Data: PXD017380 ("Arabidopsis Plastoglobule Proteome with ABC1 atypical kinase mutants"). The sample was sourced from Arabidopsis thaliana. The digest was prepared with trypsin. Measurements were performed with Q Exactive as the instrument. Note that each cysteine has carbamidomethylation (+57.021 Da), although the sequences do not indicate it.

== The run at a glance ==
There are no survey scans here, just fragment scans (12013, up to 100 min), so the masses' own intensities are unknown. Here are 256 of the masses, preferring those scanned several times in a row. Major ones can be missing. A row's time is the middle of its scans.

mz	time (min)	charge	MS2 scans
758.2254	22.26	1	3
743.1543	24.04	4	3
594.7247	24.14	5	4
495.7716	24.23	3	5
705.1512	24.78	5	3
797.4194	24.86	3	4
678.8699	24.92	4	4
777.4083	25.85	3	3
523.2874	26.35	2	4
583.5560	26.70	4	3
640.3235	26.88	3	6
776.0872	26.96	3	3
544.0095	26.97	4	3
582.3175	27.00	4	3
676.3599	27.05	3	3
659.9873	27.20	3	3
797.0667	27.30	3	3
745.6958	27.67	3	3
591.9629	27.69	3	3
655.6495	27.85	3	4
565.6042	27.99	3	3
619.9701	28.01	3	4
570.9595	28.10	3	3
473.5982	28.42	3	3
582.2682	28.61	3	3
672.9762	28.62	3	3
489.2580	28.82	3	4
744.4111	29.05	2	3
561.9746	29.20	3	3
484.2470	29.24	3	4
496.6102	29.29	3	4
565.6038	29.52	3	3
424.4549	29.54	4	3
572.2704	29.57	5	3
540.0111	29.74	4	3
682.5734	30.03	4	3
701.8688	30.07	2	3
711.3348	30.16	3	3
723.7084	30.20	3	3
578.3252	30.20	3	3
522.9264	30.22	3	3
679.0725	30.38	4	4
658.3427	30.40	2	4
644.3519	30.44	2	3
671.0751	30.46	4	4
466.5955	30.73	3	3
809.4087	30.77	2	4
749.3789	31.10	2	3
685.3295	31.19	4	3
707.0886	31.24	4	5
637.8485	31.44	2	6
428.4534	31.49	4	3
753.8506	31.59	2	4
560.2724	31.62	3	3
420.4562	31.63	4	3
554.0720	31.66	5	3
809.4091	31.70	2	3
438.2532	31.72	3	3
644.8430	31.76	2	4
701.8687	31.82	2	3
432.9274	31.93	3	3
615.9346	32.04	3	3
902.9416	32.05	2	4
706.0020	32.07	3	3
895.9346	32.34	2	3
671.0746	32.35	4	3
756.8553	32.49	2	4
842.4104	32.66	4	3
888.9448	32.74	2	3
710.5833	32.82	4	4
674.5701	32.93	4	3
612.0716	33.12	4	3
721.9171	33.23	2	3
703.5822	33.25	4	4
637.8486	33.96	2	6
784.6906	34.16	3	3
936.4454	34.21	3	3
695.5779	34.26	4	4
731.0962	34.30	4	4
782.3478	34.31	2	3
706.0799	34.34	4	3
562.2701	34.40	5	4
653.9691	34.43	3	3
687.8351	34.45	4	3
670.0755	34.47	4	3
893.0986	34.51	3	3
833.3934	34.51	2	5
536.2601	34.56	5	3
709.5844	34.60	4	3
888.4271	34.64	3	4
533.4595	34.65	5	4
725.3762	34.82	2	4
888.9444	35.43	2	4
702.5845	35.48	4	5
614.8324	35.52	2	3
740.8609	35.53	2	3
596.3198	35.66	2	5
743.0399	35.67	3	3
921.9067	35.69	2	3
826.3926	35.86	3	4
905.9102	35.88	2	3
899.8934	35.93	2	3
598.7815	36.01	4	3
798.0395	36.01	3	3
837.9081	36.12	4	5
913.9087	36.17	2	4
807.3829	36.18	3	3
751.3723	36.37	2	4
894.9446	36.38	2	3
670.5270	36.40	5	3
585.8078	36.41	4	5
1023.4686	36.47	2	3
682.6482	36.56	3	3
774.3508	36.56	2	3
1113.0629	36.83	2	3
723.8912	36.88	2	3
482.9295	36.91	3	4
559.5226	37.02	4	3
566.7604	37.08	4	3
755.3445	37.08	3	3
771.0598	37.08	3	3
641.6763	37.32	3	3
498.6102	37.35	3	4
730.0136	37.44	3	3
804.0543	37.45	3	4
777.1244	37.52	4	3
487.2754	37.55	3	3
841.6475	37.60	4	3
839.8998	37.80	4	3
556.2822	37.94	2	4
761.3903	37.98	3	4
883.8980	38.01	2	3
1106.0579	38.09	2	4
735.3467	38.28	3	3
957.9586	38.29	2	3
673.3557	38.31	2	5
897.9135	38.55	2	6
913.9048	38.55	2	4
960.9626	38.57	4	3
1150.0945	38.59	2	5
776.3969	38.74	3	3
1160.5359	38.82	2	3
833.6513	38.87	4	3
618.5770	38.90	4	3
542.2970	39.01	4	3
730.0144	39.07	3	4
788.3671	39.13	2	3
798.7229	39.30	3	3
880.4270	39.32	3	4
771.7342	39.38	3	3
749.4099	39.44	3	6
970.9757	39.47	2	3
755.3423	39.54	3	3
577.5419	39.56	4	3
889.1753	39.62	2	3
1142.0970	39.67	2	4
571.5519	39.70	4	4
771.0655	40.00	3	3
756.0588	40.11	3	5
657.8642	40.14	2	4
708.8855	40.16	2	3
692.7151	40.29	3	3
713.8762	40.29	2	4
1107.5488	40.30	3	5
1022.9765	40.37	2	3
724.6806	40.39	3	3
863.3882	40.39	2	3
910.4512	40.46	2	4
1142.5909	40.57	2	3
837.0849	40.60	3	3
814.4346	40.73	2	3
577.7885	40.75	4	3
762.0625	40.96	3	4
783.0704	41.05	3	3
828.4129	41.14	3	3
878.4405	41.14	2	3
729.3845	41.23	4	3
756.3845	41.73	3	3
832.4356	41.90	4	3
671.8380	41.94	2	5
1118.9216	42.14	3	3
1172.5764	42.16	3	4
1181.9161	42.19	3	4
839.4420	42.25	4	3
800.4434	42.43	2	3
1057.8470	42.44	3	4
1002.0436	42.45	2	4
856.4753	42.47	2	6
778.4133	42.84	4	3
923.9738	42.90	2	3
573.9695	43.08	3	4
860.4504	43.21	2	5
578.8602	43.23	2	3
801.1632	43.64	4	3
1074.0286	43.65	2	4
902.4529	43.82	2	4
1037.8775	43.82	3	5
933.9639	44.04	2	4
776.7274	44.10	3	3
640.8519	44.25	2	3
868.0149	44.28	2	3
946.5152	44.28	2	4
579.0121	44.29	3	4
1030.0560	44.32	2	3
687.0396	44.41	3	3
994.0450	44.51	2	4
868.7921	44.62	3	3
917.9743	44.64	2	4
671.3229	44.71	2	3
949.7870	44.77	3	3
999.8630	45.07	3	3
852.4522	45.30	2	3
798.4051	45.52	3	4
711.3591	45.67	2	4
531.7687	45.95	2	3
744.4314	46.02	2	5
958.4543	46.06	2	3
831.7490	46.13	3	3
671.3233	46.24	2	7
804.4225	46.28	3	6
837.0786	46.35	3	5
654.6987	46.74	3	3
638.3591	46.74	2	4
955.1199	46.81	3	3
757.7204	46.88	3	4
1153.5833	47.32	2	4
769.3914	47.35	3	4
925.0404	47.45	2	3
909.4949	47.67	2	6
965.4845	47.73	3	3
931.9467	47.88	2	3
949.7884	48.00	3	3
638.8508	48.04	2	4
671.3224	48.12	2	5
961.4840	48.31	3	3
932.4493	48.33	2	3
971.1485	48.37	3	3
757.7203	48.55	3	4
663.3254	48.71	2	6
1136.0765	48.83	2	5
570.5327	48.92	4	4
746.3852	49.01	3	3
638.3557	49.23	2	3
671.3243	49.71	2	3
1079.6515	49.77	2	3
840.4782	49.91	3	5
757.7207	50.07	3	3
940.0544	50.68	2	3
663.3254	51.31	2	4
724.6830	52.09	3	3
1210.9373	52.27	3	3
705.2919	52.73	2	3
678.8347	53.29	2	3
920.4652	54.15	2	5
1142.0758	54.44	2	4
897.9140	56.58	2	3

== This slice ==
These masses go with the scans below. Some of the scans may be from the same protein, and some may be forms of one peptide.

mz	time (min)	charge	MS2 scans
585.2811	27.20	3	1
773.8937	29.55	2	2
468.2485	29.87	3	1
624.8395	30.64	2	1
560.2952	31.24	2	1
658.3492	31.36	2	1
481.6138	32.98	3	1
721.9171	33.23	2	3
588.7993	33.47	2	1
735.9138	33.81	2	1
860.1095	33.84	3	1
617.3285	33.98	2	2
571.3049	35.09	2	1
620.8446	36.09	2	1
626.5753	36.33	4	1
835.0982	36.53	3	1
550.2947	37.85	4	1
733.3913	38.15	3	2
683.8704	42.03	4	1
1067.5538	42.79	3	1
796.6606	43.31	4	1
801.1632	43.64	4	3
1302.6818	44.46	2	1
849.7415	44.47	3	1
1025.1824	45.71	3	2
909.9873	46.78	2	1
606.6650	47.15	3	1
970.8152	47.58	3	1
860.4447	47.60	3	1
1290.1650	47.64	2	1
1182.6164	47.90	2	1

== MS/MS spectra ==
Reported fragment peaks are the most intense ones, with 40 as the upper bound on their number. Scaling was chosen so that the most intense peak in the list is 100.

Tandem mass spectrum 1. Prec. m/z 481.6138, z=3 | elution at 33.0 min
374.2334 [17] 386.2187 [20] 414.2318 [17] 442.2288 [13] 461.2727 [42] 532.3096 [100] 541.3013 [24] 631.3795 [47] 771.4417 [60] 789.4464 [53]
Ions assigned:
- 386.2187: y9-18^2
- 461.2727: y5
- 532.3096: y6
- 541.3013: b6
- 631.3795: y7
- 771.4417: y9-18
- 789.4464: y9
First choice: LVAEAGIGTVASGVAK
P(correct): 90%
Other candidates: n/a
Source protein: Ferredoxin-dependent glutamate synthase 1, chloroplastic/mitochondrial (GLU1, Q9ZNZ7)

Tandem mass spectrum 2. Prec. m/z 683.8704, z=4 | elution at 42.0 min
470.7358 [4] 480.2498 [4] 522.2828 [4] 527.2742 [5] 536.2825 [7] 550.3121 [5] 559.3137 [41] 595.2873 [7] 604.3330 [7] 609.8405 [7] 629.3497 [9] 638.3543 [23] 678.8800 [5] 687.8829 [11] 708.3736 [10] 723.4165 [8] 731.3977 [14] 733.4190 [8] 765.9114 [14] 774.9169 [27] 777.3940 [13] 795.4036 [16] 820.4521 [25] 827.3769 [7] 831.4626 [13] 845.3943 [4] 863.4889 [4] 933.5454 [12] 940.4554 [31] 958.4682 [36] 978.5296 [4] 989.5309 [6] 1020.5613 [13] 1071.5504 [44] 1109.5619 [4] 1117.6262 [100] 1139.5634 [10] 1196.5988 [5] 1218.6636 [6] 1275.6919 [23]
Ions assigned:
- 470.7358: b8-18^2
- 480.2498: b4
- 527.2742: b9-18^2
- 536.2825: b9^2
- 550.3121: y10-18^2
- 559.3137: y10^2
- 595.2873: b5
- 609.8405: y11^2
- 629.3497: y5-17
- 638.3543: y12^2
- 678.8800: y13-18^2
- 687.8829: y13^2
- 708.3736: b6
- 731.3977: y14^2
- 733.4190: y6
- 765.9114: y15-18^2
- 774.9169: y15^2
- 777.3940: b7-18
- 795.4036: b7
- 820.4521: y7
- 831.4626: y16^2
- 933.5454: y8
- 940.4554: b8-18
- 958.4682: b8
- 1020.5613: y9
- 1071.5504: b9
- 1117.6262: y10
- 1218.6636: y11
- 1275.6919: y12
First choice: TQHLDLSYLLSSVGTPSLSSTEIRK
P(correct): 99%
Other candidates: n/a
Source protein: Ferredoxin-dependent glutamate synthase 1, chloroplastic/mitochondrial (GLU1, Q9ZNZ7)

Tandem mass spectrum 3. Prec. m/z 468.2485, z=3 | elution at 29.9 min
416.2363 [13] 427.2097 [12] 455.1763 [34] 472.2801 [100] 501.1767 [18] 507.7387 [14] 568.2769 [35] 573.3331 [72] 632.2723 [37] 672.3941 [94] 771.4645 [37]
Ions assigned:
- 472.2801: y4
- 501.1767: b6-18
- 568.2769: b7-64
- 573.3331: y5
- 632.2723: b7
- 672.3941: y6
- 771.4645: y7
First choice: GM[Oxidation]AGGEIVVTPVEK
P(correct): 90%
Other candidates: n/a
Source protein: Ferredoxin-dependent glutamate synthase 1, chloroplastic/mitochondrial (GLU1, Q9ZNZ7)

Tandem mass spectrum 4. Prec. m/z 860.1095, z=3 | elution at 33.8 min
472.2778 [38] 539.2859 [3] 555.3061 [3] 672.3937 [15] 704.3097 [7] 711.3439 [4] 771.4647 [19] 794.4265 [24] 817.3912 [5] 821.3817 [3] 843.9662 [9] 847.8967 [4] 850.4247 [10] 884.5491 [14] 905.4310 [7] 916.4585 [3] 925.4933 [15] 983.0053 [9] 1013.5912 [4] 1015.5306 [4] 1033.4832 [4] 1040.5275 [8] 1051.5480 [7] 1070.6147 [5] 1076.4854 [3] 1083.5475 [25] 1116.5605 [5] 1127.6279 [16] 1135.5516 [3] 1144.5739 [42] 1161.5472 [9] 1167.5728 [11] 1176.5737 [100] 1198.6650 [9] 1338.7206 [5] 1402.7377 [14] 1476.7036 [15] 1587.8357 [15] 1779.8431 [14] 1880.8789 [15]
Relative to scan 3, the neutral mass is about 1175.58 Da heavier. The peaks in common include that scan's y4, y6 and y7.
Ions assigned:
- 472.2778: y4
- 672.3937: y6
- 771.4647: y7
- 794.4265: y16^2
- 843.9662: y17^2
- 847.8967: b17^2
- 884.5491: y8
- 925.4933: y18^2
- 983.0053: y19^2
- 1013.5912: y9
- 1051.5480: y21-64^2
- 1070.6147: y10
- 1083.5475: y21^2
- 1127.6279: y11
- 1167.5728: y23-18^2
- 1198.6650: y12
- 1402.7377: y14
- 1587.8357: y16
First choice: LIGESNDYVGKGM[Oxidation]AGGEIVVTPVEK
P(correct): 99%
Other candidates: n/a
Source protein: Ferredoxin-dependent glutamate synthase 1, chloroplastic/mitochondrial (GLU1, Q9ZNZ7)

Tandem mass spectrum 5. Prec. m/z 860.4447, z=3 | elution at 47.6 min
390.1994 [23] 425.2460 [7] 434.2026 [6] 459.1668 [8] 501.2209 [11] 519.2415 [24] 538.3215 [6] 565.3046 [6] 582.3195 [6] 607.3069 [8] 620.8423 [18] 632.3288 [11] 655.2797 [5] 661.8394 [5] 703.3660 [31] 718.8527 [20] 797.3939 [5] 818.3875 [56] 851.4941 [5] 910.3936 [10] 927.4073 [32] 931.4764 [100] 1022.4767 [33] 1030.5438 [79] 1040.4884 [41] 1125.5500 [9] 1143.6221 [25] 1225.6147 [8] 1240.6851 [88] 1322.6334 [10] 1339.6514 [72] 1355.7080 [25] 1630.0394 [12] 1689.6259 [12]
Ions assigned:
- 390.1994: y3
- 501.2209: y4-18
- 519.2415: y4
- 538.3215: int(PLVID)
- 565.3046: b6-17
- 582.3195: b6
- 620.8423: y11^2
- 632.3288: y5
- 703.3660: y6
- 818.3875: y7
- 910.3936: b9-17
- 927.4073: b9
- 931.4764: y8
- 1022.4767: b10-18
- 1030.5438: y9
- 1040.4884: b10
- 1143.6221: y10
- 1240.6851: y11
- 1322.6334: b13-17
- 1339.6514: b13
- 1355.7080: y12
First choice: TNGPVLDDDILADPLVIDAIENEK
P(correct): 50%
Other candidates: TNGPVLDDDIIADPLVIDAIENEK [50%]
Mass alone cannot separate the I and L versions.
Source protein: Ferredoxin-dependent glutamate synthase 1, chloroplastic/mitochondrial (GLU1, Q9ZNZ7)

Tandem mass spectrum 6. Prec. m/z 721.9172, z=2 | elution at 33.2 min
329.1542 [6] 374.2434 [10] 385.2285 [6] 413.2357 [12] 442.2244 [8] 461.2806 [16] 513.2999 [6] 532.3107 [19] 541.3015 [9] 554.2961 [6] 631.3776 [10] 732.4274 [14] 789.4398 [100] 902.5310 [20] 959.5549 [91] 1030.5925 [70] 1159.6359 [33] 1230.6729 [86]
The same neutral mass as scan 1, in a different charge state and at about the same time. The peaks in common include scan 1's b6, y5, y6, y7 and y9.
Ions assigned:
- 374.2434: y4
- 413.2357: b4
- 461.2806: y5
- 532.3107: y6
- 541.3015: b6
- 631.3776: y7
- 732.4274: y8
- 789.4398: y9
- 902.5310: y10
- 959.5549: y11
- 1030.5925: y12
- 1159.6359: y13
- 1230.6729: y14
First choice: LVAEAGIGTVASGVAK
P(correct): 99%
Other candidates: n/a
Source protein: Ferredoxin-dependent glutamate synthase 1, chloroplastic/mitochondrial (GLU1, Q9ZNZ7)

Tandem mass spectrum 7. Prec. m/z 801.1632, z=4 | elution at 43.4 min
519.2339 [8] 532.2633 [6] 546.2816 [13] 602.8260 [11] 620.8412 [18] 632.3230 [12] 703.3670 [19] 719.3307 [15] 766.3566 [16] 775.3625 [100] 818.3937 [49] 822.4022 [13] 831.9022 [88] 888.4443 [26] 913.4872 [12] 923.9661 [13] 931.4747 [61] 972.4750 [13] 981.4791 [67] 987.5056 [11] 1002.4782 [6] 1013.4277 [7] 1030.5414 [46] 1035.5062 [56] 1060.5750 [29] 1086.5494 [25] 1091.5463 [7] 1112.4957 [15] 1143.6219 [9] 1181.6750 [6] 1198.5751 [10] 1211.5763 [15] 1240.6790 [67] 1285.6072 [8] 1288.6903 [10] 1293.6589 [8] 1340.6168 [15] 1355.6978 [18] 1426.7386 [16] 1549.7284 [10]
Ions assigned:
- 519.2339: y4
- 546.2816: b10^2
- 602.8260: b11^2
- 620.8412: y11^2
- 632.3230: y5
- 703.3670: y6
- 766.3566: b14-18^2
- 775.3625: b14^2
- 818.3937: y7
- 831.9022: b15^2
- 888.4443: b16^2
- 923.9661: b17^2
- 931.4747: y8
- 972.4750: b18-18^2
- 981.4791: b18^2
- 1030.5414: y9
- 1086.5494: b20^2
- 1091.5463: b10
- 1143.6219: y10
- 1240.6790: y11
- 1355.6978: y12
- 1426.7386: y13
- 1549.7284: b14
First choice: KQEVHTN[Deamidated]GPVLDDDILADPLVIDAIENEK
P(correct): 45%
Other candidates: KQEVHTN[Deamidated]GPVLDDDIIADPLVIDAIENEK [45%]
Mass alone cannot separate the I and L versions.
Source protein: Ferredoxin-dependent glutamate synthase 1, chloroplastic/mitochondrial (GLU1, Q9ZNZ7)

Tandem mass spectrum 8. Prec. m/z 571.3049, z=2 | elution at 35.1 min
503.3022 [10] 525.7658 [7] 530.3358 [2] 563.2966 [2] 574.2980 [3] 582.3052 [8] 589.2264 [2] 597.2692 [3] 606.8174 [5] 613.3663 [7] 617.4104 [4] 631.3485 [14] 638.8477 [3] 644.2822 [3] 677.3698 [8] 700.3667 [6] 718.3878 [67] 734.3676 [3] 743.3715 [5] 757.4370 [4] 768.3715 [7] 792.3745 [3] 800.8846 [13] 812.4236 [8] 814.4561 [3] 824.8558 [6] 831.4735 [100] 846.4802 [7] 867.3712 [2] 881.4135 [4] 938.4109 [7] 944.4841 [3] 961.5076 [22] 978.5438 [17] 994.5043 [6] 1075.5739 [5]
Ions assigned:
- 503.3022: y4
- 718.3878: y6
- 831.4735: y7
- 961.5076: y8-17
- 978.5438: y8
First choice: YFLSQLQSR
P(correct): 99%
Other candidates: n/a
Source protein: Nuclear pore complex protein NUP205 (NUP205, F4KBW6)

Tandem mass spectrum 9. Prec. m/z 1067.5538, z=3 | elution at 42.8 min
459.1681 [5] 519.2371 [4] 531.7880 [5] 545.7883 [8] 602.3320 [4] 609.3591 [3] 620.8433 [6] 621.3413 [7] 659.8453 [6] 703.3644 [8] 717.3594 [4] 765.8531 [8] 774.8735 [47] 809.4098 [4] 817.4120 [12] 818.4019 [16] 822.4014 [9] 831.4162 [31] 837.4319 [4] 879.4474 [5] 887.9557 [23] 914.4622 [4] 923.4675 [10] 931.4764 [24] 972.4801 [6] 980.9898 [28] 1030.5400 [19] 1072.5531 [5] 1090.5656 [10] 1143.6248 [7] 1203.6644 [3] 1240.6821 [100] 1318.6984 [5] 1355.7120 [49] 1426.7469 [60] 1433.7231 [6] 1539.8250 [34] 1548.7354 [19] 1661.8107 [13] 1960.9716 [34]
Ions assigned:
- 519.2371: y4
- 545.7883: b10^2
- 602.3320: b11^2
- 609.3591: int(PLVIDA)
- 620.8433: y11^2
- 621.3413: y11^2 iso1
- 659.8453: b12^2
- 703.3644: y6
- 717.3594: b13^2
- 765.8531: b14-18^2
- 774.8735: b14^2
- 818.4019: y7
- 822.4014: b15-18^2
- 831.4162: b15^2
- 837.4319: b7
- 879.4474: b16-17^2
- 887.9557: b16^2
- 914.4622: y8-17
- 923.4675: b17^2
- 931.4764: y8
- 972.4801: b18-17^2
- 980.9898: b18^2
- 1030.5400: y9
- 1072.5531: b10-18
- 1090.5656: b10
- 1143.6248: y10
- 1203.6644: b11
- 1240.6821: y11
- 1318.6984: b12
- 1355.7120: y12
- 1426.7469: y13
- 1433.7231: b13
- 1539.8250: y14
- 1548.7354: b14
- 1661.8107: b15
- 1960.9716: b18
First choice: KQEVHTNGPVLDDDILADPLVIDAIENEK
P(correct): 50%
Other candidates: KQEVHTNGPVLDDDIIADPLVIDAIENEK [50%]
Mass alone cannot separate the I and L versions.
Source protein: Ferredoxin-dependent glutamate synthase 1, chloroplastic/mitochondrial (GLU1, Q9ZNZ7)

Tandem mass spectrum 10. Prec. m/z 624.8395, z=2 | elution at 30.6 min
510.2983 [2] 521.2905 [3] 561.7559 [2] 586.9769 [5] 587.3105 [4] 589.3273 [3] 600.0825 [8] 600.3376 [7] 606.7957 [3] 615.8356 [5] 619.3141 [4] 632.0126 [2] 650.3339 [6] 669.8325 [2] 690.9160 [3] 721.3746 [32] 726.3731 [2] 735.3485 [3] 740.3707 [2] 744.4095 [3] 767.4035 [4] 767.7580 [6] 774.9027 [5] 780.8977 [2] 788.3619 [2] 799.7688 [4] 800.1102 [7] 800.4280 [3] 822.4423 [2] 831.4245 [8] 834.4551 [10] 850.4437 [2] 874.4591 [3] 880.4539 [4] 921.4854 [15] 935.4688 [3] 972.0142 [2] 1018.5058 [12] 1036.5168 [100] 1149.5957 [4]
Ions assigned:
- 521.2905: y5
- 615.8356: parent-18^2
- 650.3339: y6
- 721.3746: y7
- 834.4551: y8
- 921.4854: y9
- 1018.5058: y10-18
- 1036.5168: y10
- 1149.5957: y11
First choice: VIDSIAESSSLK
P(correct): 99%
Other candidates: n/a
Source protein: Cytochrome P450 71B26 (CYP71B26, Q9LTL0)

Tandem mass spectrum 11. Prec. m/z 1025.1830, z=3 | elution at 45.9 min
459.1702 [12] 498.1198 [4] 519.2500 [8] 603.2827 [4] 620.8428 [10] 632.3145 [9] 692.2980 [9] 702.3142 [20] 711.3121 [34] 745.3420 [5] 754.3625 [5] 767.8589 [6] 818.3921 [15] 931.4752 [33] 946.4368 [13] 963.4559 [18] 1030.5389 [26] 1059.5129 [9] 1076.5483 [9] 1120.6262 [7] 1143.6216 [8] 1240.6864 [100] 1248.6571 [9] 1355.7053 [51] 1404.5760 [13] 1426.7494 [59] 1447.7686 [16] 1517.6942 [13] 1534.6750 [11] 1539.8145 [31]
Ions assigned:
- 459.1702: int(LDDD)
- 519.2500: y4
- 620.8428: y11^2
- 632.3145: y5
- 692.2980: b6-18
- 702.3142: b13-18^2
- 711.3121: b13^2
- 767.8589: b14^2
- 818.3921: y7
- 931.4752: y8
- 946.4368: b9-17
- 963.4559: b9
- 1030.5389: y9
- 1059.5129: b10-17
- 1076.5483: b10
- 1143.6216: y10
- 1240.6864: y11
- 1355.7053: y12
- 1404.5760: b13-17
- 1426.7494: y13
- 1517.6942: b14-17
- 1534.6750: b14
- 1539.8145: y14
First choice: QEVHTN[Deamidated]GPVLDDDILADPLVIDAIENEK
P(correct): 85%
Other candidates: n/a
Source protein: Ferredoxin-dependent glutamate synthase 1, chloroplastic/mitochondrial (GLU1, Q9ZNZ7)

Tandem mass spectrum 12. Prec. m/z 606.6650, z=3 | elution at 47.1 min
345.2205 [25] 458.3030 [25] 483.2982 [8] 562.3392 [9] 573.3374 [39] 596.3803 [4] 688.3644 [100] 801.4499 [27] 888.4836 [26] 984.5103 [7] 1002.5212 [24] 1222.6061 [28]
Ions assigned:
- 345.2205: y3
- 458.3030: y4
- 483.2982: b5
- 573.3374: y5
- 596.3803: b6
- 688.3644: y6
- 801.4499: y7
- 888.4836: y8
- 984.5103: y9-18
- 1002.5212: y9
- 1222.6061: y11
First choice: GILAQLGYNSLDDIIGR
P(correct): 99%
Other candidates: n/a
Source protein: Ferredoxin-dependent glutamate synthase 1, chloroplastic/mitochondrial (GLU1, Q9ZNZ7)

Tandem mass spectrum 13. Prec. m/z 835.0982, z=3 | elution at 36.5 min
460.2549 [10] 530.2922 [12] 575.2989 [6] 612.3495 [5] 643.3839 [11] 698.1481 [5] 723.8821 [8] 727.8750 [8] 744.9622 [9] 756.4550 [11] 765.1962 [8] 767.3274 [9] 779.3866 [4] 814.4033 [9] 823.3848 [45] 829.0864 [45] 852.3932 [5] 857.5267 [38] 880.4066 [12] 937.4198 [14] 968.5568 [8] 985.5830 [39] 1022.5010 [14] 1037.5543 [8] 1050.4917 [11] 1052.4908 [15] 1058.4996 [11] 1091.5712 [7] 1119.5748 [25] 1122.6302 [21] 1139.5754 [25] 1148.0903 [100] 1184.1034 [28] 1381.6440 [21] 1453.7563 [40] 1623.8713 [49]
Ions assigned:
- 612.3495: y11^2
- 643.3839: y6
- 829.0864: parent-18^3
- 857.5267: y8
- 880.4066: b8
- 937.4198: b9
- 968.5568: y9-17
- 985.5830: y9
- 1022.5010: a10
- 1050.4917: b10
- 1119.5748: y20^2
- 1122.6302: y10
- 1139.5754: y21-17^2
- 1148.0903: y21^2
- 1381.6440: b13
- 1453.7563: y13
- 1623.8713: y15
First choice: HAGGPW[Dioxidation]ELGLTETHQTLIANGLR
P(correct): 35%
Other candidates: n/a
Source protein: Ferredoxin-dependent glutamate synthase 1, chloroplastic/mitochondrial (GLU1, Q9ZNZ7), if the peptide is right

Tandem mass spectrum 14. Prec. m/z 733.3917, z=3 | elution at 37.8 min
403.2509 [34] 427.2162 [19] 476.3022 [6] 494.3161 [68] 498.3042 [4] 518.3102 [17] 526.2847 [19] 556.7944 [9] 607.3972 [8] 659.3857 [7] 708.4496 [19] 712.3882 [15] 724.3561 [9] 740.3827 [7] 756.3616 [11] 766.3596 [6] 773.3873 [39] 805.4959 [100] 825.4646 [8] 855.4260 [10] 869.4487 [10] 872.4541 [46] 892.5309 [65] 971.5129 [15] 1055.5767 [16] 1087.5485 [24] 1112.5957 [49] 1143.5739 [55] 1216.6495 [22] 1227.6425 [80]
Ions assigned:
- 403.2509: y7^2
- 476.3022: y4-18
- 494.3161: y4
- 607.3972: y5
- 659.3857: int(PTLPHL)
- 708.4496: y6
- 756.3616: b6-17
- 773.3873: b6
- 805.4959: y7
- 855.4260: b7-17
- 869.4487: y16-17^2
- 872.4541: b7
- 892.5309: y8
- 971.5129: b8
- 1055.5767: y9
- 1112.5957: y10
- 1143.5739: b10
- 1227.6425: y11
First choice: W[Dioxidation]KPLTDVVDGYSPTLPHLK
P(correct): 80%
Other candidates: n/a
Source protein: Ferredoxin-dependent glutamate synthase 1, chloroplastic/mitochondrial (GLU1, Q9ZNZ7), if the peptide is right

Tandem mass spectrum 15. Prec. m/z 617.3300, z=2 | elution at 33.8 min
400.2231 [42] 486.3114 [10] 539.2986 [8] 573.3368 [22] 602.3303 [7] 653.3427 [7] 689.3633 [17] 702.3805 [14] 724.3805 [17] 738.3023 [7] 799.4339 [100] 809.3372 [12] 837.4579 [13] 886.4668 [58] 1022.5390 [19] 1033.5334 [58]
Ions assigned:
- 400.2231: y7^2
- 573.3368: y5
- 702.3805: y6
- 799.4339: y7
- 886.4668: y8
- 1033.5334: y9
First choice: VTFSPESPLTR
P(correct): 99%
Other candidates: n/a
Source protein: SLH domain-containing protein (Q9FHB9)

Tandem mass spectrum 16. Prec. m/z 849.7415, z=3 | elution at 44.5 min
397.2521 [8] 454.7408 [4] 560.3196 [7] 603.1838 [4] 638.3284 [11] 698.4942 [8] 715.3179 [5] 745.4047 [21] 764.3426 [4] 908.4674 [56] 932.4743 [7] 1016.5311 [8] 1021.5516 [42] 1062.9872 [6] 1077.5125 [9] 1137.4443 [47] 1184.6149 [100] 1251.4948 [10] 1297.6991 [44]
Ions assigned:
- 397.2521: y3
- 454.7408: y7^2
- 560.3196: y4
- 745.4047: y6
- 908.4674: y7
- 1021.5516: y8
- 1137.4443: b10
- 1184.6149: y9
- 1297.6991: y10
First choice: TAAYQNDEEDIIYIYNAYLHK
P(correct): 90%
Other candidates: n/a
Source protein: Nuclear pore complex protein NUP205 (NUP205, F4KBW6)

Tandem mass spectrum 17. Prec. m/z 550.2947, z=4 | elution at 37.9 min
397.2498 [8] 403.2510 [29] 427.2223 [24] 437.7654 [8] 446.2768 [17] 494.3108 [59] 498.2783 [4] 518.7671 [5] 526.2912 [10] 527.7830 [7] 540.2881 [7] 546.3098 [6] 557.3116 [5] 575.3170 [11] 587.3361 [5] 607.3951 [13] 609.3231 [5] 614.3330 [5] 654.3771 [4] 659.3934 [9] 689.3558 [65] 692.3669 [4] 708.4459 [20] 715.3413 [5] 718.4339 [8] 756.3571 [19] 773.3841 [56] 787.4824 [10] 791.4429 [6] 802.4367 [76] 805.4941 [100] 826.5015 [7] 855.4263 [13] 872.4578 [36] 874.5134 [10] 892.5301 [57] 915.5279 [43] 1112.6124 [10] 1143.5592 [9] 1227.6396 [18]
Ions assigned:
- 403.2510: y7^2
- 427.2223: int(PLTD)
- 437.7654: y8-18^2
- 494.3108: y4
- 526.2912: int(PLTDV)
- 540.2881: b4-17
- 557.3116: b4
- 607.3951: y5
- 614.3330: y11^2
- 659.3934: int(PTLPHL)
- 708.4459: y6
- 756.3571: b6-17
- 773.3841: b6
- 787.4824: y7-18
- 805.4941: y7
- 855.4263: b7-17
- 872.4578: b7
- 874.5134: y8-18
- 892.5301: y8
- 1112.6124: y10
- 1143.5592: b10
- 1227.6396: y11
First choice: W[Dioxidation]KPLTDVVDGYSPTLPHLK
P(correct): 85%
Other candidates: n/a
Source protein: Ferredoxin-dependent glutamate synthase 1, chloroplastic/mitochondrial (GLU1, Q9ZNZ7)

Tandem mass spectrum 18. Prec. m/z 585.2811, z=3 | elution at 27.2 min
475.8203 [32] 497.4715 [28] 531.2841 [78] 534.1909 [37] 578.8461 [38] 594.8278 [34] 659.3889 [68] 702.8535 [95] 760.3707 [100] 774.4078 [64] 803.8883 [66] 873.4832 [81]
Ions assigned:
- 531.2841: y5
- 659.3889: y6
- 702.8535: y13^2
- 760.3707: y14^2
- 774.4078: y7
- 803.8883: y15^2
- 873.4832: y8
First choice: FSDESSDIVDKPATSR
P(correct): 90%
Other candidates: n/a
Source protein: Pentatricopeptide repeat-containing protein At1g30610, chloroplastic (EMB2279, Q9SA76)

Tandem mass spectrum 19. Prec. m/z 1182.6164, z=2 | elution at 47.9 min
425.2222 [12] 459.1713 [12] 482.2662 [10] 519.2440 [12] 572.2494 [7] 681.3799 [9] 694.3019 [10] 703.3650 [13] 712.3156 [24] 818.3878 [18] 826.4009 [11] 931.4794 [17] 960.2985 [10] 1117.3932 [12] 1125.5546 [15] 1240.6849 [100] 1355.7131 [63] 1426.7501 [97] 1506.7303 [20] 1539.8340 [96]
Ions assigned:
- 459.1713: int(LDDD)
- 482.2662: b5
- 519.2440: y4
- 694.3019: b7-18
- 703.3650: y6
- 712.3156: b7
- 818.3878: y7
- 931.4794: y8
- 1240.6849: y11
- 1355.7131: y12
- 1426.7501: y13
- 1539.8340: y14
First choice: GPVLDDDILADPLVIDAIENEK
P(correct): 45%
Other candidates: GPVLDDDIIADPLVIDAIENEK [45%]
Mass alone cannot separate the I and L versions.
Source protein: Ferredoxin-dependent glutamate synthase 1, chloroplastic/mitochondrial (GLU1, Q9ZNZ7)

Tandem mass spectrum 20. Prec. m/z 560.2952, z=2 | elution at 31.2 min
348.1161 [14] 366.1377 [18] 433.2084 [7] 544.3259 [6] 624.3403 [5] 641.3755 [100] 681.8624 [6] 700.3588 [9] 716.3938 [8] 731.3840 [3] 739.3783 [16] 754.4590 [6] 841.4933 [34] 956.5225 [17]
Ions assigned:
- 348.1161: b3-18
- 544.3259: y4
- 641.3755: y5
- 754.4590: y6
- 841.4933: y7
- 956.5225: y8
First choice: YDSLPQIQR
P(correct): 99%
Other candidates: n/a
Source protein: Nuclear pore complex protein NUP205 (NUP205, F4KBW6)

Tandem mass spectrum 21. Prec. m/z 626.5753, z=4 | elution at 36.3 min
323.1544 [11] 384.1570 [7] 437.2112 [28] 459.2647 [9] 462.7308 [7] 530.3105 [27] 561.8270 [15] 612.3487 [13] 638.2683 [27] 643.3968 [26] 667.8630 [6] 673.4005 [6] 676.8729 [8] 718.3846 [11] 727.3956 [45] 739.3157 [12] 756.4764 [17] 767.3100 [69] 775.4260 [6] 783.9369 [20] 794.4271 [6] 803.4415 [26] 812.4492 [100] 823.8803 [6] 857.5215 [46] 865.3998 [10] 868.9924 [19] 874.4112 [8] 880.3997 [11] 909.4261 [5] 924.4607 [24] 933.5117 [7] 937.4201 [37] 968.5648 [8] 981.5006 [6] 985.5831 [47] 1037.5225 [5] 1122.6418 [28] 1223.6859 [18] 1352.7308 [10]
Ions assigned:
- 384.1570: b7^2
- 459.2647: y4
- 530.3105: y5
- 561.8270: y10^2
- 612.3487: y11^2
- 638.2683: b6
- 643.3968: y6
- 667.8630: y12-18^2
- 676.8729: y12^2
- 718.3846: y13-18^2
- 727.3956: y13^2
- 739.3157: a7
- 756.4764: y7
- 767.3100: b7
- 775.4260: y14-17^2
- 783.9369: y14^2
- 803.4415: y15-18^2
- 812.4492: y15^2
- 823.8803: b15^2
- 857.5215: y8
- 865.3998: b16-18^2
- 868.9924: y16^2
- 874.4112: b16^2
- 880.3997: b8
- 909.4261: a9
- 933.5117: y17^2
- 937.4201: b9
- 968.5648: y9-17
- 985.5831: y9
- 1122.6418: y10
- 1223.6859: y11
- 1352.7308: y12
First choice: HAGGPW[Dioxidation]ELGLTETHQTLIANGLR
P(correct): 85%
Other candidates: n/a
Source protein: Ferredoxin-dependent glutamate synthase 1, chloroplastic/mitochondrial (GLU1, Q9ZNZ7)

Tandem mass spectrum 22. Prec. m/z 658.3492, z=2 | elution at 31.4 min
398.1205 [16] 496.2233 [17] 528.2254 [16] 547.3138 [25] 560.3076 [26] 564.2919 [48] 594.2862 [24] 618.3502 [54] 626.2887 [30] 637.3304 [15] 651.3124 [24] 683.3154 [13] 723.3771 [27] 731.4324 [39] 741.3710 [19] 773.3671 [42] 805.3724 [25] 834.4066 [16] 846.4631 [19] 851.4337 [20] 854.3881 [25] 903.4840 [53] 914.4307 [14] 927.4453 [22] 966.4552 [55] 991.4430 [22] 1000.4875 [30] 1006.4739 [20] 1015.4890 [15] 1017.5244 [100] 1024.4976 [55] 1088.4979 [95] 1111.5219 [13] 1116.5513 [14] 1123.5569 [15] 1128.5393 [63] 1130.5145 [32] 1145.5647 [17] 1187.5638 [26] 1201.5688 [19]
Ions assigned:
- 547.3138: y5
- 564.2919: y11-18^2
- 618.3502: y6
- 731.4324: y7
- 846.4631: y8
- 903.4840: y9
- 1000.4875: y10-17
- 1017.5244: y10
- 1128.5393: y11-17
First choice: GLQNGDIATS[Formyl]AIK
P(correct): 55%
Other candidates: GLQNGDIAT[Formyl]SAIK [30%]
The site of the modification is ambiguous.
Source protein: Ferredoxin-dependent glutamate synthase 1, chloroplastic/mitochondrial (GLU1, Q9ZNZ7)

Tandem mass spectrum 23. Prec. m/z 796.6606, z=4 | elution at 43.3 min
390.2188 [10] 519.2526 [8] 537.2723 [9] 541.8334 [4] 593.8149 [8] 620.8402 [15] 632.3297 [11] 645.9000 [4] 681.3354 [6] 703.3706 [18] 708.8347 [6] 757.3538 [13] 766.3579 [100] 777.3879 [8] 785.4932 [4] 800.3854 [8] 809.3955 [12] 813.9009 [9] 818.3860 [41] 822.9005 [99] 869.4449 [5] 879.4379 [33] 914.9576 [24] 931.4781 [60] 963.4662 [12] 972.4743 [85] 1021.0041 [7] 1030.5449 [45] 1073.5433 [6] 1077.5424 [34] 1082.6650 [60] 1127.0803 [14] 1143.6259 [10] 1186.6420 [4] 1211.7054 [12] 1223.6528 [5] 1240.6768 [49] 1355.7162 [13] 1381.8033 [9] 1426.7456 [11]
Ions assigned:
- 537.2723: b10^2
- 593.8149: b11^2
- 620.8402: y11^2
- 632.3297: y5
- 703.3706: y6
- 708.8347: b13^2
- 757.3538: b14-18^2
- 766.3579: b14^2
- 800.3854: y7-18
- 813.9009: b15-18^2
- 818.3860: y7
- 822.9005: b15^2
- 879.4379: b16^2
- 914.9576: b17^2
- 931.4781: y8
- 963.4662: b18-18^2
- 972.4743: b18^2
- 1021.0041: b19^2
- 1030.5449: y9
- 1073.5433: b10
- 1077.5424: b20^2
- 1127.0803: b21^2
- 1143.6259: y10
- 1186.6420: b11
- 1223.6528: y11-17
- 1240.6768: y11
- 1355.7162: y12
- 1426.7456: y13
First choice: KQEVHTN[Ammonia-loss]GPVLDDDILADPLVIDAIENEK
P(correct): 30%
Other candidates: KQEVHTN[Ammonia-loss]GPVLDDDIIADPLVIDAIENEK [30%]
Mass alone cannot separate the I and L versions.
Source protein: Ferredoxin-dependent glutamate synthase 1, chloroplastic/mitochondrial (GLU1, Q9ZNZ7), if the peptide is right

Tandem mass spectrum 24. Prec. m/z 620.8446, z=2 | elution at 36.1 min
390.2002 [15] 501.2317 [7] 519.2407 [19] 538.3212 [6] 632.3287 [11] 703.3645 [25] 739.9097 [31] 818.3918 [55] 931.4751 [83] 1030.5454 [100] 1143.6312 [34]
Compared with scan 11, the neutral mass is about 1832.85 Da lighter. Recurring here: scan 11's y4, y5, y7, y8, y9 and y10.
Ions assigned:
- 390.2002: y3
- 501.2317: y4-18
- 519.2407: y4
- 538.3212: b5
- 632.3287: y5
- 703.3645: y6
- 818.3918: y7
- 931.4751: y8
- 1030.5454: y9
- 1143.6312: y10
First choice: PLVIDAIENEK
P(correct): 99%
Other candidates: n/a
Source protein: Ferredoxin-dependent glutamate synthase 1, chloroplastic/mitochondrial (GLU1, Q9ZNZ7)

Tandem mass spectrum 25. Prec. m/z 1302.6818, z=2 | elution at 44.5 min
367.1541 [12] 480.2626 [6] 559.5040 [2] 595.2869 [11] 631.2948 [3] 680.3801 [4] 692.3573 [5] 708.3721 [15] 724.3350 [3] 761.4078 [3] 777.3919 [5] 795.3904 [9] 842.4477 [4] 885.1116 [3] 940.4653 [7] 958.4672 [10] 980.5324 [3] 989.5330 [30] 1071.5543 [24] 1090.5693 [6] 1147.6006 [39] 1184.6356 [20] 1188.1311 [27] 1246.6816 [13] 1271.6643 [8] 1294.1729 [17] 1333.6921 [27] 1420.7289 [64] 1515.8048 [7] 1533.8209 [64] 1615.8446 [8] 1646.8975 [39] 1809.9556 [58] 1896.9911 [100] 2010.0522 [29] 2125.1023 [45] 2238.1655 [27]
Compared with scan 2, this peptide measures about 128.10 Da lighter. Recurring here: scan 2's b5, b6, b7, b8 and b9. Shifted by that mass: scan 2's y7 to 692.3573 (y6 here), y10 to 989.5330 (y9 here), y11 to 1090.5693 (y10 here), y12 to 1147.6006 (y11 here).
Ions assigned:
- 480.2626: b4
- 595.2869: b5
- 692.3573: y6
- 708.3721: b6
- 777.3919: b7-18
- 795.3904: b7
- 940.4653: b8-18
- 958.4672: b8
- 989.5330: y9
- 1071.5543: b9
- 1090.5693: y10
- 1147.6006: y11
- 1184.6356: b10
- 1188.1311: y22^2
- 1246.6816: y12
- 1271.6643: b11
- 1294.1729: parent-17^2
- 1333.6921: y13
- 1420.7289: y14
- 1515.8048: y15-18
- 1533.8209: y15
- 1615.8446: b15
- 1646.8975: y16
- 1809.9556: y17
- 1896.9911: y18
- 2010.0522: y19
- 2125.1023: y20
- 2238.1655: y21
First choice: TQHLDLSYLLSSVGTPSLSSTEIR
P(correct): 99%
Other candidates: n/a
Source protein: Ferredoxin-dependent glutamate synthase 1, chloroplastic/mitochondrial (GLU1, Q9ZNZ7)

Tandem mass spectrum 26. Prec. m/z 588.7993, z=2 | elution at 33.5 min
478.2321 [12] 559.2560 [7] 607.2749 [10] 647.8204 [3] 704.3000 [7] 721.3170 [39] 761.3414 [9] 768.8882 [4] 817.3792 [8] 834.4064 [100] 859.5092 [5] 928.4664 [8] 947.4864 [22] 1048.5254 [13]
Ions assigned:
- 478.2321: y3
- 559.2560: int(LNEW[Oxidation])
- 607.2749: y4
- 721.3170: y5
- 817.3792: y6-17
- 834.4064: y6
- 947.4864: y7
- 1048.5254: y8
First choice: GATILNEW[Oxidation]EK
P(correct): 75%
Other candidates: n/a
Source protein: Ferredoxin-dependent glutamate synthase 1, chloroplastic/mitochondrial (GLU1, Q9ZNZ7), if the peptide is right

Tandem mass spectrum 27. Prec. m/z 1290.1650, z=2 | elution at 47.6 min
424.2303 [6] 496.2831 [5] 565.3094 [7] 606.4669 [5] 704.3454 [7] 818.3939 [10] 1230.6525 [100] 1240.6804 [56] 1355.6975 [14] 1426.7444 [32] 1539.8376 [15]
Ions assigned:
- 818.3939: y7
- 1230.6525: y23-18^2
- 1240.6804: y11
- 1355.6975: y12
- 1426.7444: y13
- 1539.8376: y14
First choice: TNGPVLDDDILADPLVIDAIENEK
P(correct): 30%
Other candidates: TNGPVLDDDIIADPLVIDAIENEK [30%]
Mass alone cannot separate the I and L versions.
Source protein: Ferredoxin-dependent glutamate synthase 1, chloroplastic/mitochondrial (GLU1, Q9ZNZ7), if the peptide is right

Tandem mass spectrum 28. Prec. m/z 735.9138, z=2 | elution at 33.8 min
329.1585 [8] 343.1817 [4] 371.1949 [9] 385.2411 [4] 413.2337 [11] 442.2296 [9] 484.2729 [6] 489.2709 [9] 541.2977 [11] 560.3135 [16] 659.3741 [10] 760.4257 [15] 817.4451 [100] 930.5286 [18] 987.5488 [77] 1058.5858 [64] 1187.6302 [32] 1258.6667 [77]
Compared with scan 6, the neutral mass is about 27.99 Da heavier. The peaks in common include that scan's b6. Shifted by that mass: scan 6's y5 to 489.2709, y7 to 659.3741, y8 to 760.4257, y9 to 817.4451, y10 to 930.5286.
Ions assigned:
- 371.1949: int(VAEA)
- 484.2729: b5
- 489.2709: y5
- 541.2977: b6
- 659.3741: y7
- 760.4257: y8
- 817.4451: y9
- 930.5286: y10
- 987.5488: y11
- 1058.5858: y12
- 1187.6302: y13
- 1258.6667: y14
First choice: LVAEAGIGTVAS[Formyl]GVAK
P(correct): 85%
Other candidates: n/a
Source protein: Ferredoxin-dependent glutamate synthase 1, chloroplastic/mitochondrial (GLU1, Q9ZNZ7)

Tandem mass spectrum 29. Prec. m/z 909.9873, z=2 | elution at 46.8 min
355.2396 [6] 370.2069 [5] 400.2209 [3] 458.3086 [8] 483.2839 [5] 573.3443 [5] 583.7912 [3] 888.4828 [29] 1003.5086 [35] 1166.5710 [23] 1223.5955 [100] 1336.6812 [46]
Relative to scan 12, the neutral mass is about 0.99 Da heavier. The peaks in common include scan 12's y4, y5 and y8. Shifted by that mass: scan 12's y9 to 1003.5086, y11 to 1223.5955.
Ions assigned:
- 355.2396: b4
- 458.3086: y4
- 573.3443: y5
- 583.7912: y10^2
- 888.4828: y8
- 1003.5086: y9
- 1166.5710: y10
- 1223.5955: y11
- 1336.6812: y12
First choice: GILAQLGYN[Deamidated]SLDDIIGR
P(correct): 99%
Other candidates: n/a
Source protein: Ferredoxin-dependent glutamate synthase 1, chloroplastic/mitochondrial (GLU1, Q9ZNZ7)

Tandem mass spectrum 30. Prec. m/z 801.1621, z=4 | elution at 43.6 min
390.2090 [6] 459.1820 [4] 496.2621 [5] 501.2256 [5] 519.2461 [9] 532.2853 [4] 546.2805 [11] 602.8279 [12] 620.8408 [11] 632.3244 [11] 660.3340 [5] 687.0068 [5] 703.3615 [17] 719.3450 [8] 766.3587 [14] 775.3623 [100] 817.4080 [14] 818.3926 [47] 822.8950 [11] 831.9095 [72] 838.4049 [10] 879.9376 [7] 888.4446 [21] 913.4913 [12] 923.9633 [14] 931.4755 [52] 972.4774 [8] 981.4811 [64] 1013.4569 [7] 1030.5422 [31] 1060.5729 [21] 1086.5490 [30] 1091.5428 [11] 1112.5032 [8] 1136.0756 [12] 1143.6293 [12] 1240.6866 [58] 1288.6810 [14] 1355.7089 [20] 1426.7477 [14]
Ions assigned:
- 501.2256: y4-18
- 519.2461: y4
- 546.2805: b10^2
- 602.8279: b11^2
- 620.8408: y11^2
- 632.3244: y5
- 660.3340: b12^2
- 687.0068: b19^3
- 703.3615: y6
- 766.3587: b14-18^2
- 775.3623: b14^2
- 818.3926: y7
- 822.8950: b15-18^2
- 831.9095: b15^2
- 838.4049: b7
- 879.9376: b16-17^2
- 888.4446: b16^2
- 923.9633: b17^2
- 931.4755: y8
- 972.4774: b18-18^2
- 981.4811: b18^2
- 1030.5422: y9
- 1086.5490: b20^2
- 1091.5428: b10
- 1136.0756: b21^2
- 1143.6293: y10
- 1240.6866: y11
- 1355.7089: y12
- 1426.7477: y13
First choice: KQEVHTN[Deamidated]GPVLDDDILADPLVIDAIENEK
P(correct): 45%
Other candidates: KQEVHTN[Deamidated]GPVLDDDIIADPLVIDAIENEK [45%]
Mass alone cannot separate the I and L versions.
Source protein: Ferredoxin-dependent glutamate synthase 1, chloroplastic/mitochondrial (GLU1, Q9ZNZ7)

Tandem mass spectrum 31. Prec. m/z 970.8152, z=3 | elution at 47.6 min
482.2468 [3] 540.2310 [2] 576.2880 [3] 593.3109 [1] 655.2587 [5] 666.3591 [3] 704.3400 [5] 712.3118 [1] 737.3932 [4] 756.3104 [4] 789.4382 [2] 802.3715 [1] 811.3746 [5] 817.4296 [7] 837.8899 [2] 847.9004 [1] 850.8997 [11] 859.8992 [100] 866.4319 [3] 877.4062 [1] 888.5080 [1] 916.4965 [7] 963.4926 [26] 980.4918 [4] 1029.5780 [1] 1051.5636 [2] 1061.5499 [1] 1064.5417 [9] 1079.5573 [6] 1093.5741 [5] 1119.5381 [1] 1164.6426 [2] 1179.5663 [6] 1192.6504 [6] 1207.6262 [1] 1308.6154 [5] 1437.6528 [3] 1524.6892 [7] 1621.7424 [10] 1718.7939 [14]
Ions assigned:
- 482.2468: y9^2
- 540.2310: int(PPSEE)
- 576.2880: int(PLFW[Dioxidation])
- 655.2587: int(PPSEED)
- 666.3591: y6
- 704.3400: int(PLFW[Dioxidation]Q)
- 737.3932: y7
- 802.3715: y15-18^2
- 811.3746: y15^2
- 817.4296: int(PLFW[Dioxidation]QL)
- 850.8997: y16-18^2
- 859.8992: y16^2
- 866.4319: y8
- 963.4926: y9
- 980.4918: b7
- 1064.5417: y10
- 1093.5741: b8
- 1164.6426: a9
- 1179.5663: y11
- 1192.6504: b9
- 1308.6154: y12
- 1437.6528: y13
- 1524.6892: y14
- 1621.7424: y15
- 1718.7939: y16
First choice: YLPLFW[Dioxidation]QLVPPSEEDTPEASAAYVR
P(correct): 80%
Other candidates: n/a
Source protein: Ferredoxin-dependent glutamate synthase 1, chloroplastic/mitochondrial (GLU1, Q9ZNZ7), if the peptide is right

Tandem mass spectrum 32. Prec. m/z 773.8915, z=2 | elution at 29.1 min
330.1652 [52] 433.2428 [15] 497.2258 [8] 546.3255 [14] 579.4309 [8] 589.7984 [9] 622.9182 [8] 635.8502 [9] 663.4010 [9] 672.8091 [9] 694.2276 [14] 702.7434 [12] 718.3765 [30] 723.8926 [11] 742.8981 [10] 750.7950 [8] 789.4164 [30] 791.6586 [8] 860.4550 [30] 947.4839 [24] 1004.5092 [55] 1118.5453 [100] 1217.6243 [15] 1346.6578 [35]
Ions assigned:
- 330.1652: b3
- 433.2428: y4
- 546.3255: y5
- 718.3765: y7
- 789.4164: y8
- 860.4550: y9
- 947.4839: y10
- 1004.5092: y11
- 1118.5453: y12
- 1217.6243: y13
- 1346.6578: y14
First choice: TVEVNGSAAGDLTQGK
P(correct): 99%
Other candidates: n/a
Source protein: Mediator of RNA polymerase II transcription subunit 14 (MED14, Q9SR02)

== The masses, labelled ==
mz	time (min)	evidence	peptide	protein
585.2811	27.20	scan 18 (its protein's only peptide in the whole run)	FSDESSDIVDKPATSR	EMB2279 (rests on one peptide)
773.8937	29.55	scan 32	TVEVNGSAAGDLTQGK	MED14
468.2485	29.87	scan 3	GM[Oxidation]AGGEIVVTPVEK	GLU1
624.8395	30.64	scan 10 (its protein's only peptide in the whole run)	VIDSIAESSSLK	CYP71B26 (rests on one peptide)
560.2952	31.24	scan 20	YDSLPQIQR	NUP205
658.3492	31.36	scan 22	GLQNGDIATS[Formyl]AIK (site uncertain)	GLU1
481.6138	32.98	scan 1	LVAEAGIGTVASGVAK	GLU1
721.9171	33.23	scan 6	LVAEAGIGTVASGVAK	GLU1
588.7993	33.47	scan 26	GATILNEW[Oxidation]EK (uncertain)	GLU1, if the peptide is right
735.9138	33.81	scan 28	LVAEAGIGTVAS[Formyl]GVAK	GLU1
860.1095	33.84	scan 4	LIGESNDYVGKGM[Oxidation]AGGEIVVTPVEK	GLU1
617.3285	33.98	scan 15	VTFSPESPLTR	SLH domain-containing protein (Q9FHB9)
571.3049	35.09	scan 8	YFLSQLQSR	NUP205
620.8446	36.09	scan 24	PLVIDAIENEK	GLU1
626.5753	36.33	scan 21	HAGGPW[Dioxidation]ELGLTETHQTLIANGLR	GLU1
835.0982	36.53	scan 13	HAGGPW[Dioxidation]ELGLTETHQTLIANGLR (only a guess)	GLU1, if the peptide is right
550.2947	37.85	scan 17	W[Dioxidation]KPLTDVVDGYSPTLPHLK	GLU1
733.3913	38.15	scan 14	W[Dioxidation]KPLTDVVDGYSPTLPHLK (uncertain)	GLU1, if the peptide is right
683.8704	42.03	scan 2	TQHLDLSYLLSSVGTPSLSSTEIRK	GLU1
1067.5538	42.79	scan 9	KQEVHTNGPVLDDDILADPLVIDAIENEK (I or L uncertain)	GLU1
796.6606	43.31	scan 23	KQEVHTN[Ammonia-loss]GPVLDDDILADPLVIDAIENEK (only a guess)	GLU1, if the peptide is right
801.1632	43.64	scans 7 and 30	KQEVHTN[Deamidated]GPVLDDDILADPLVIDAIENEK (I or L uncertain)	GLU1
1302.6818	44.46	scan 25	TQHLDLSYLLSSVGTPSLSSTEIR	GLU1
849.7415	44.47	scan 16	TAAYQNDEEDIIYIYNAYLHK	NUP205
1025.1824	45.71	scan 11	QEVHTN[Deamidated]GPVLDDDILADPLVIDAIENEK	GLU1
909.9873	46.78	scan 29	GILAQLGYN[Deamidated]SLDDIIGR	GLU1
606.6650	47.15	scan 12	GILAQLGYNSLDDIIGR	GLU1
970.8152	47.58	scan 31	YLPLFW[Dioxidation]QLVPPSEEDTPEASAAYVR (uncertain)	GLU1, if the peptide is right
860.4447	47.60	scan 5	TNGPVLDDDILADPLVIDAIENEK (I or L uncertain)	GLU1
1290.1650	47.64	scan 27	TNGPVLDDDILADPLVIDAIENEK (only a guess)	GLU1, if the peptide is right
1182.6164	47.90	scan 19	GPVLDDDILADPLVIDAIENEK (I or L uncertain)	GLU1

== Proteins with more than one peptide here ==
- Scans 1, 2, 3, 4, 5, 6, 7, 9, 11, 12, 17, 19, 21, 22, 24, 25, 28, 29 and 30: 14 peptides of Ferredoxin-dependent glutamate synthase 1, chloroplastic/mitochondrial (GLU1, Q9ZNZ7). These scans cover residues 1012-1043, 1135-1150, 1175-1197, 1283-1299, 1313-1365 and 1425-1449 of its 1622 residues. Scans 13, 14, 23, 26, 27 and 31 may belong here too.
- Scans 8, 16 and 20: 3 peptides of Nuclear pore complex protein NUP205 (NUP205, F4KBW6). These scans cover residues 371-391, 829-837 and 1418-1426 of its 1838 residues.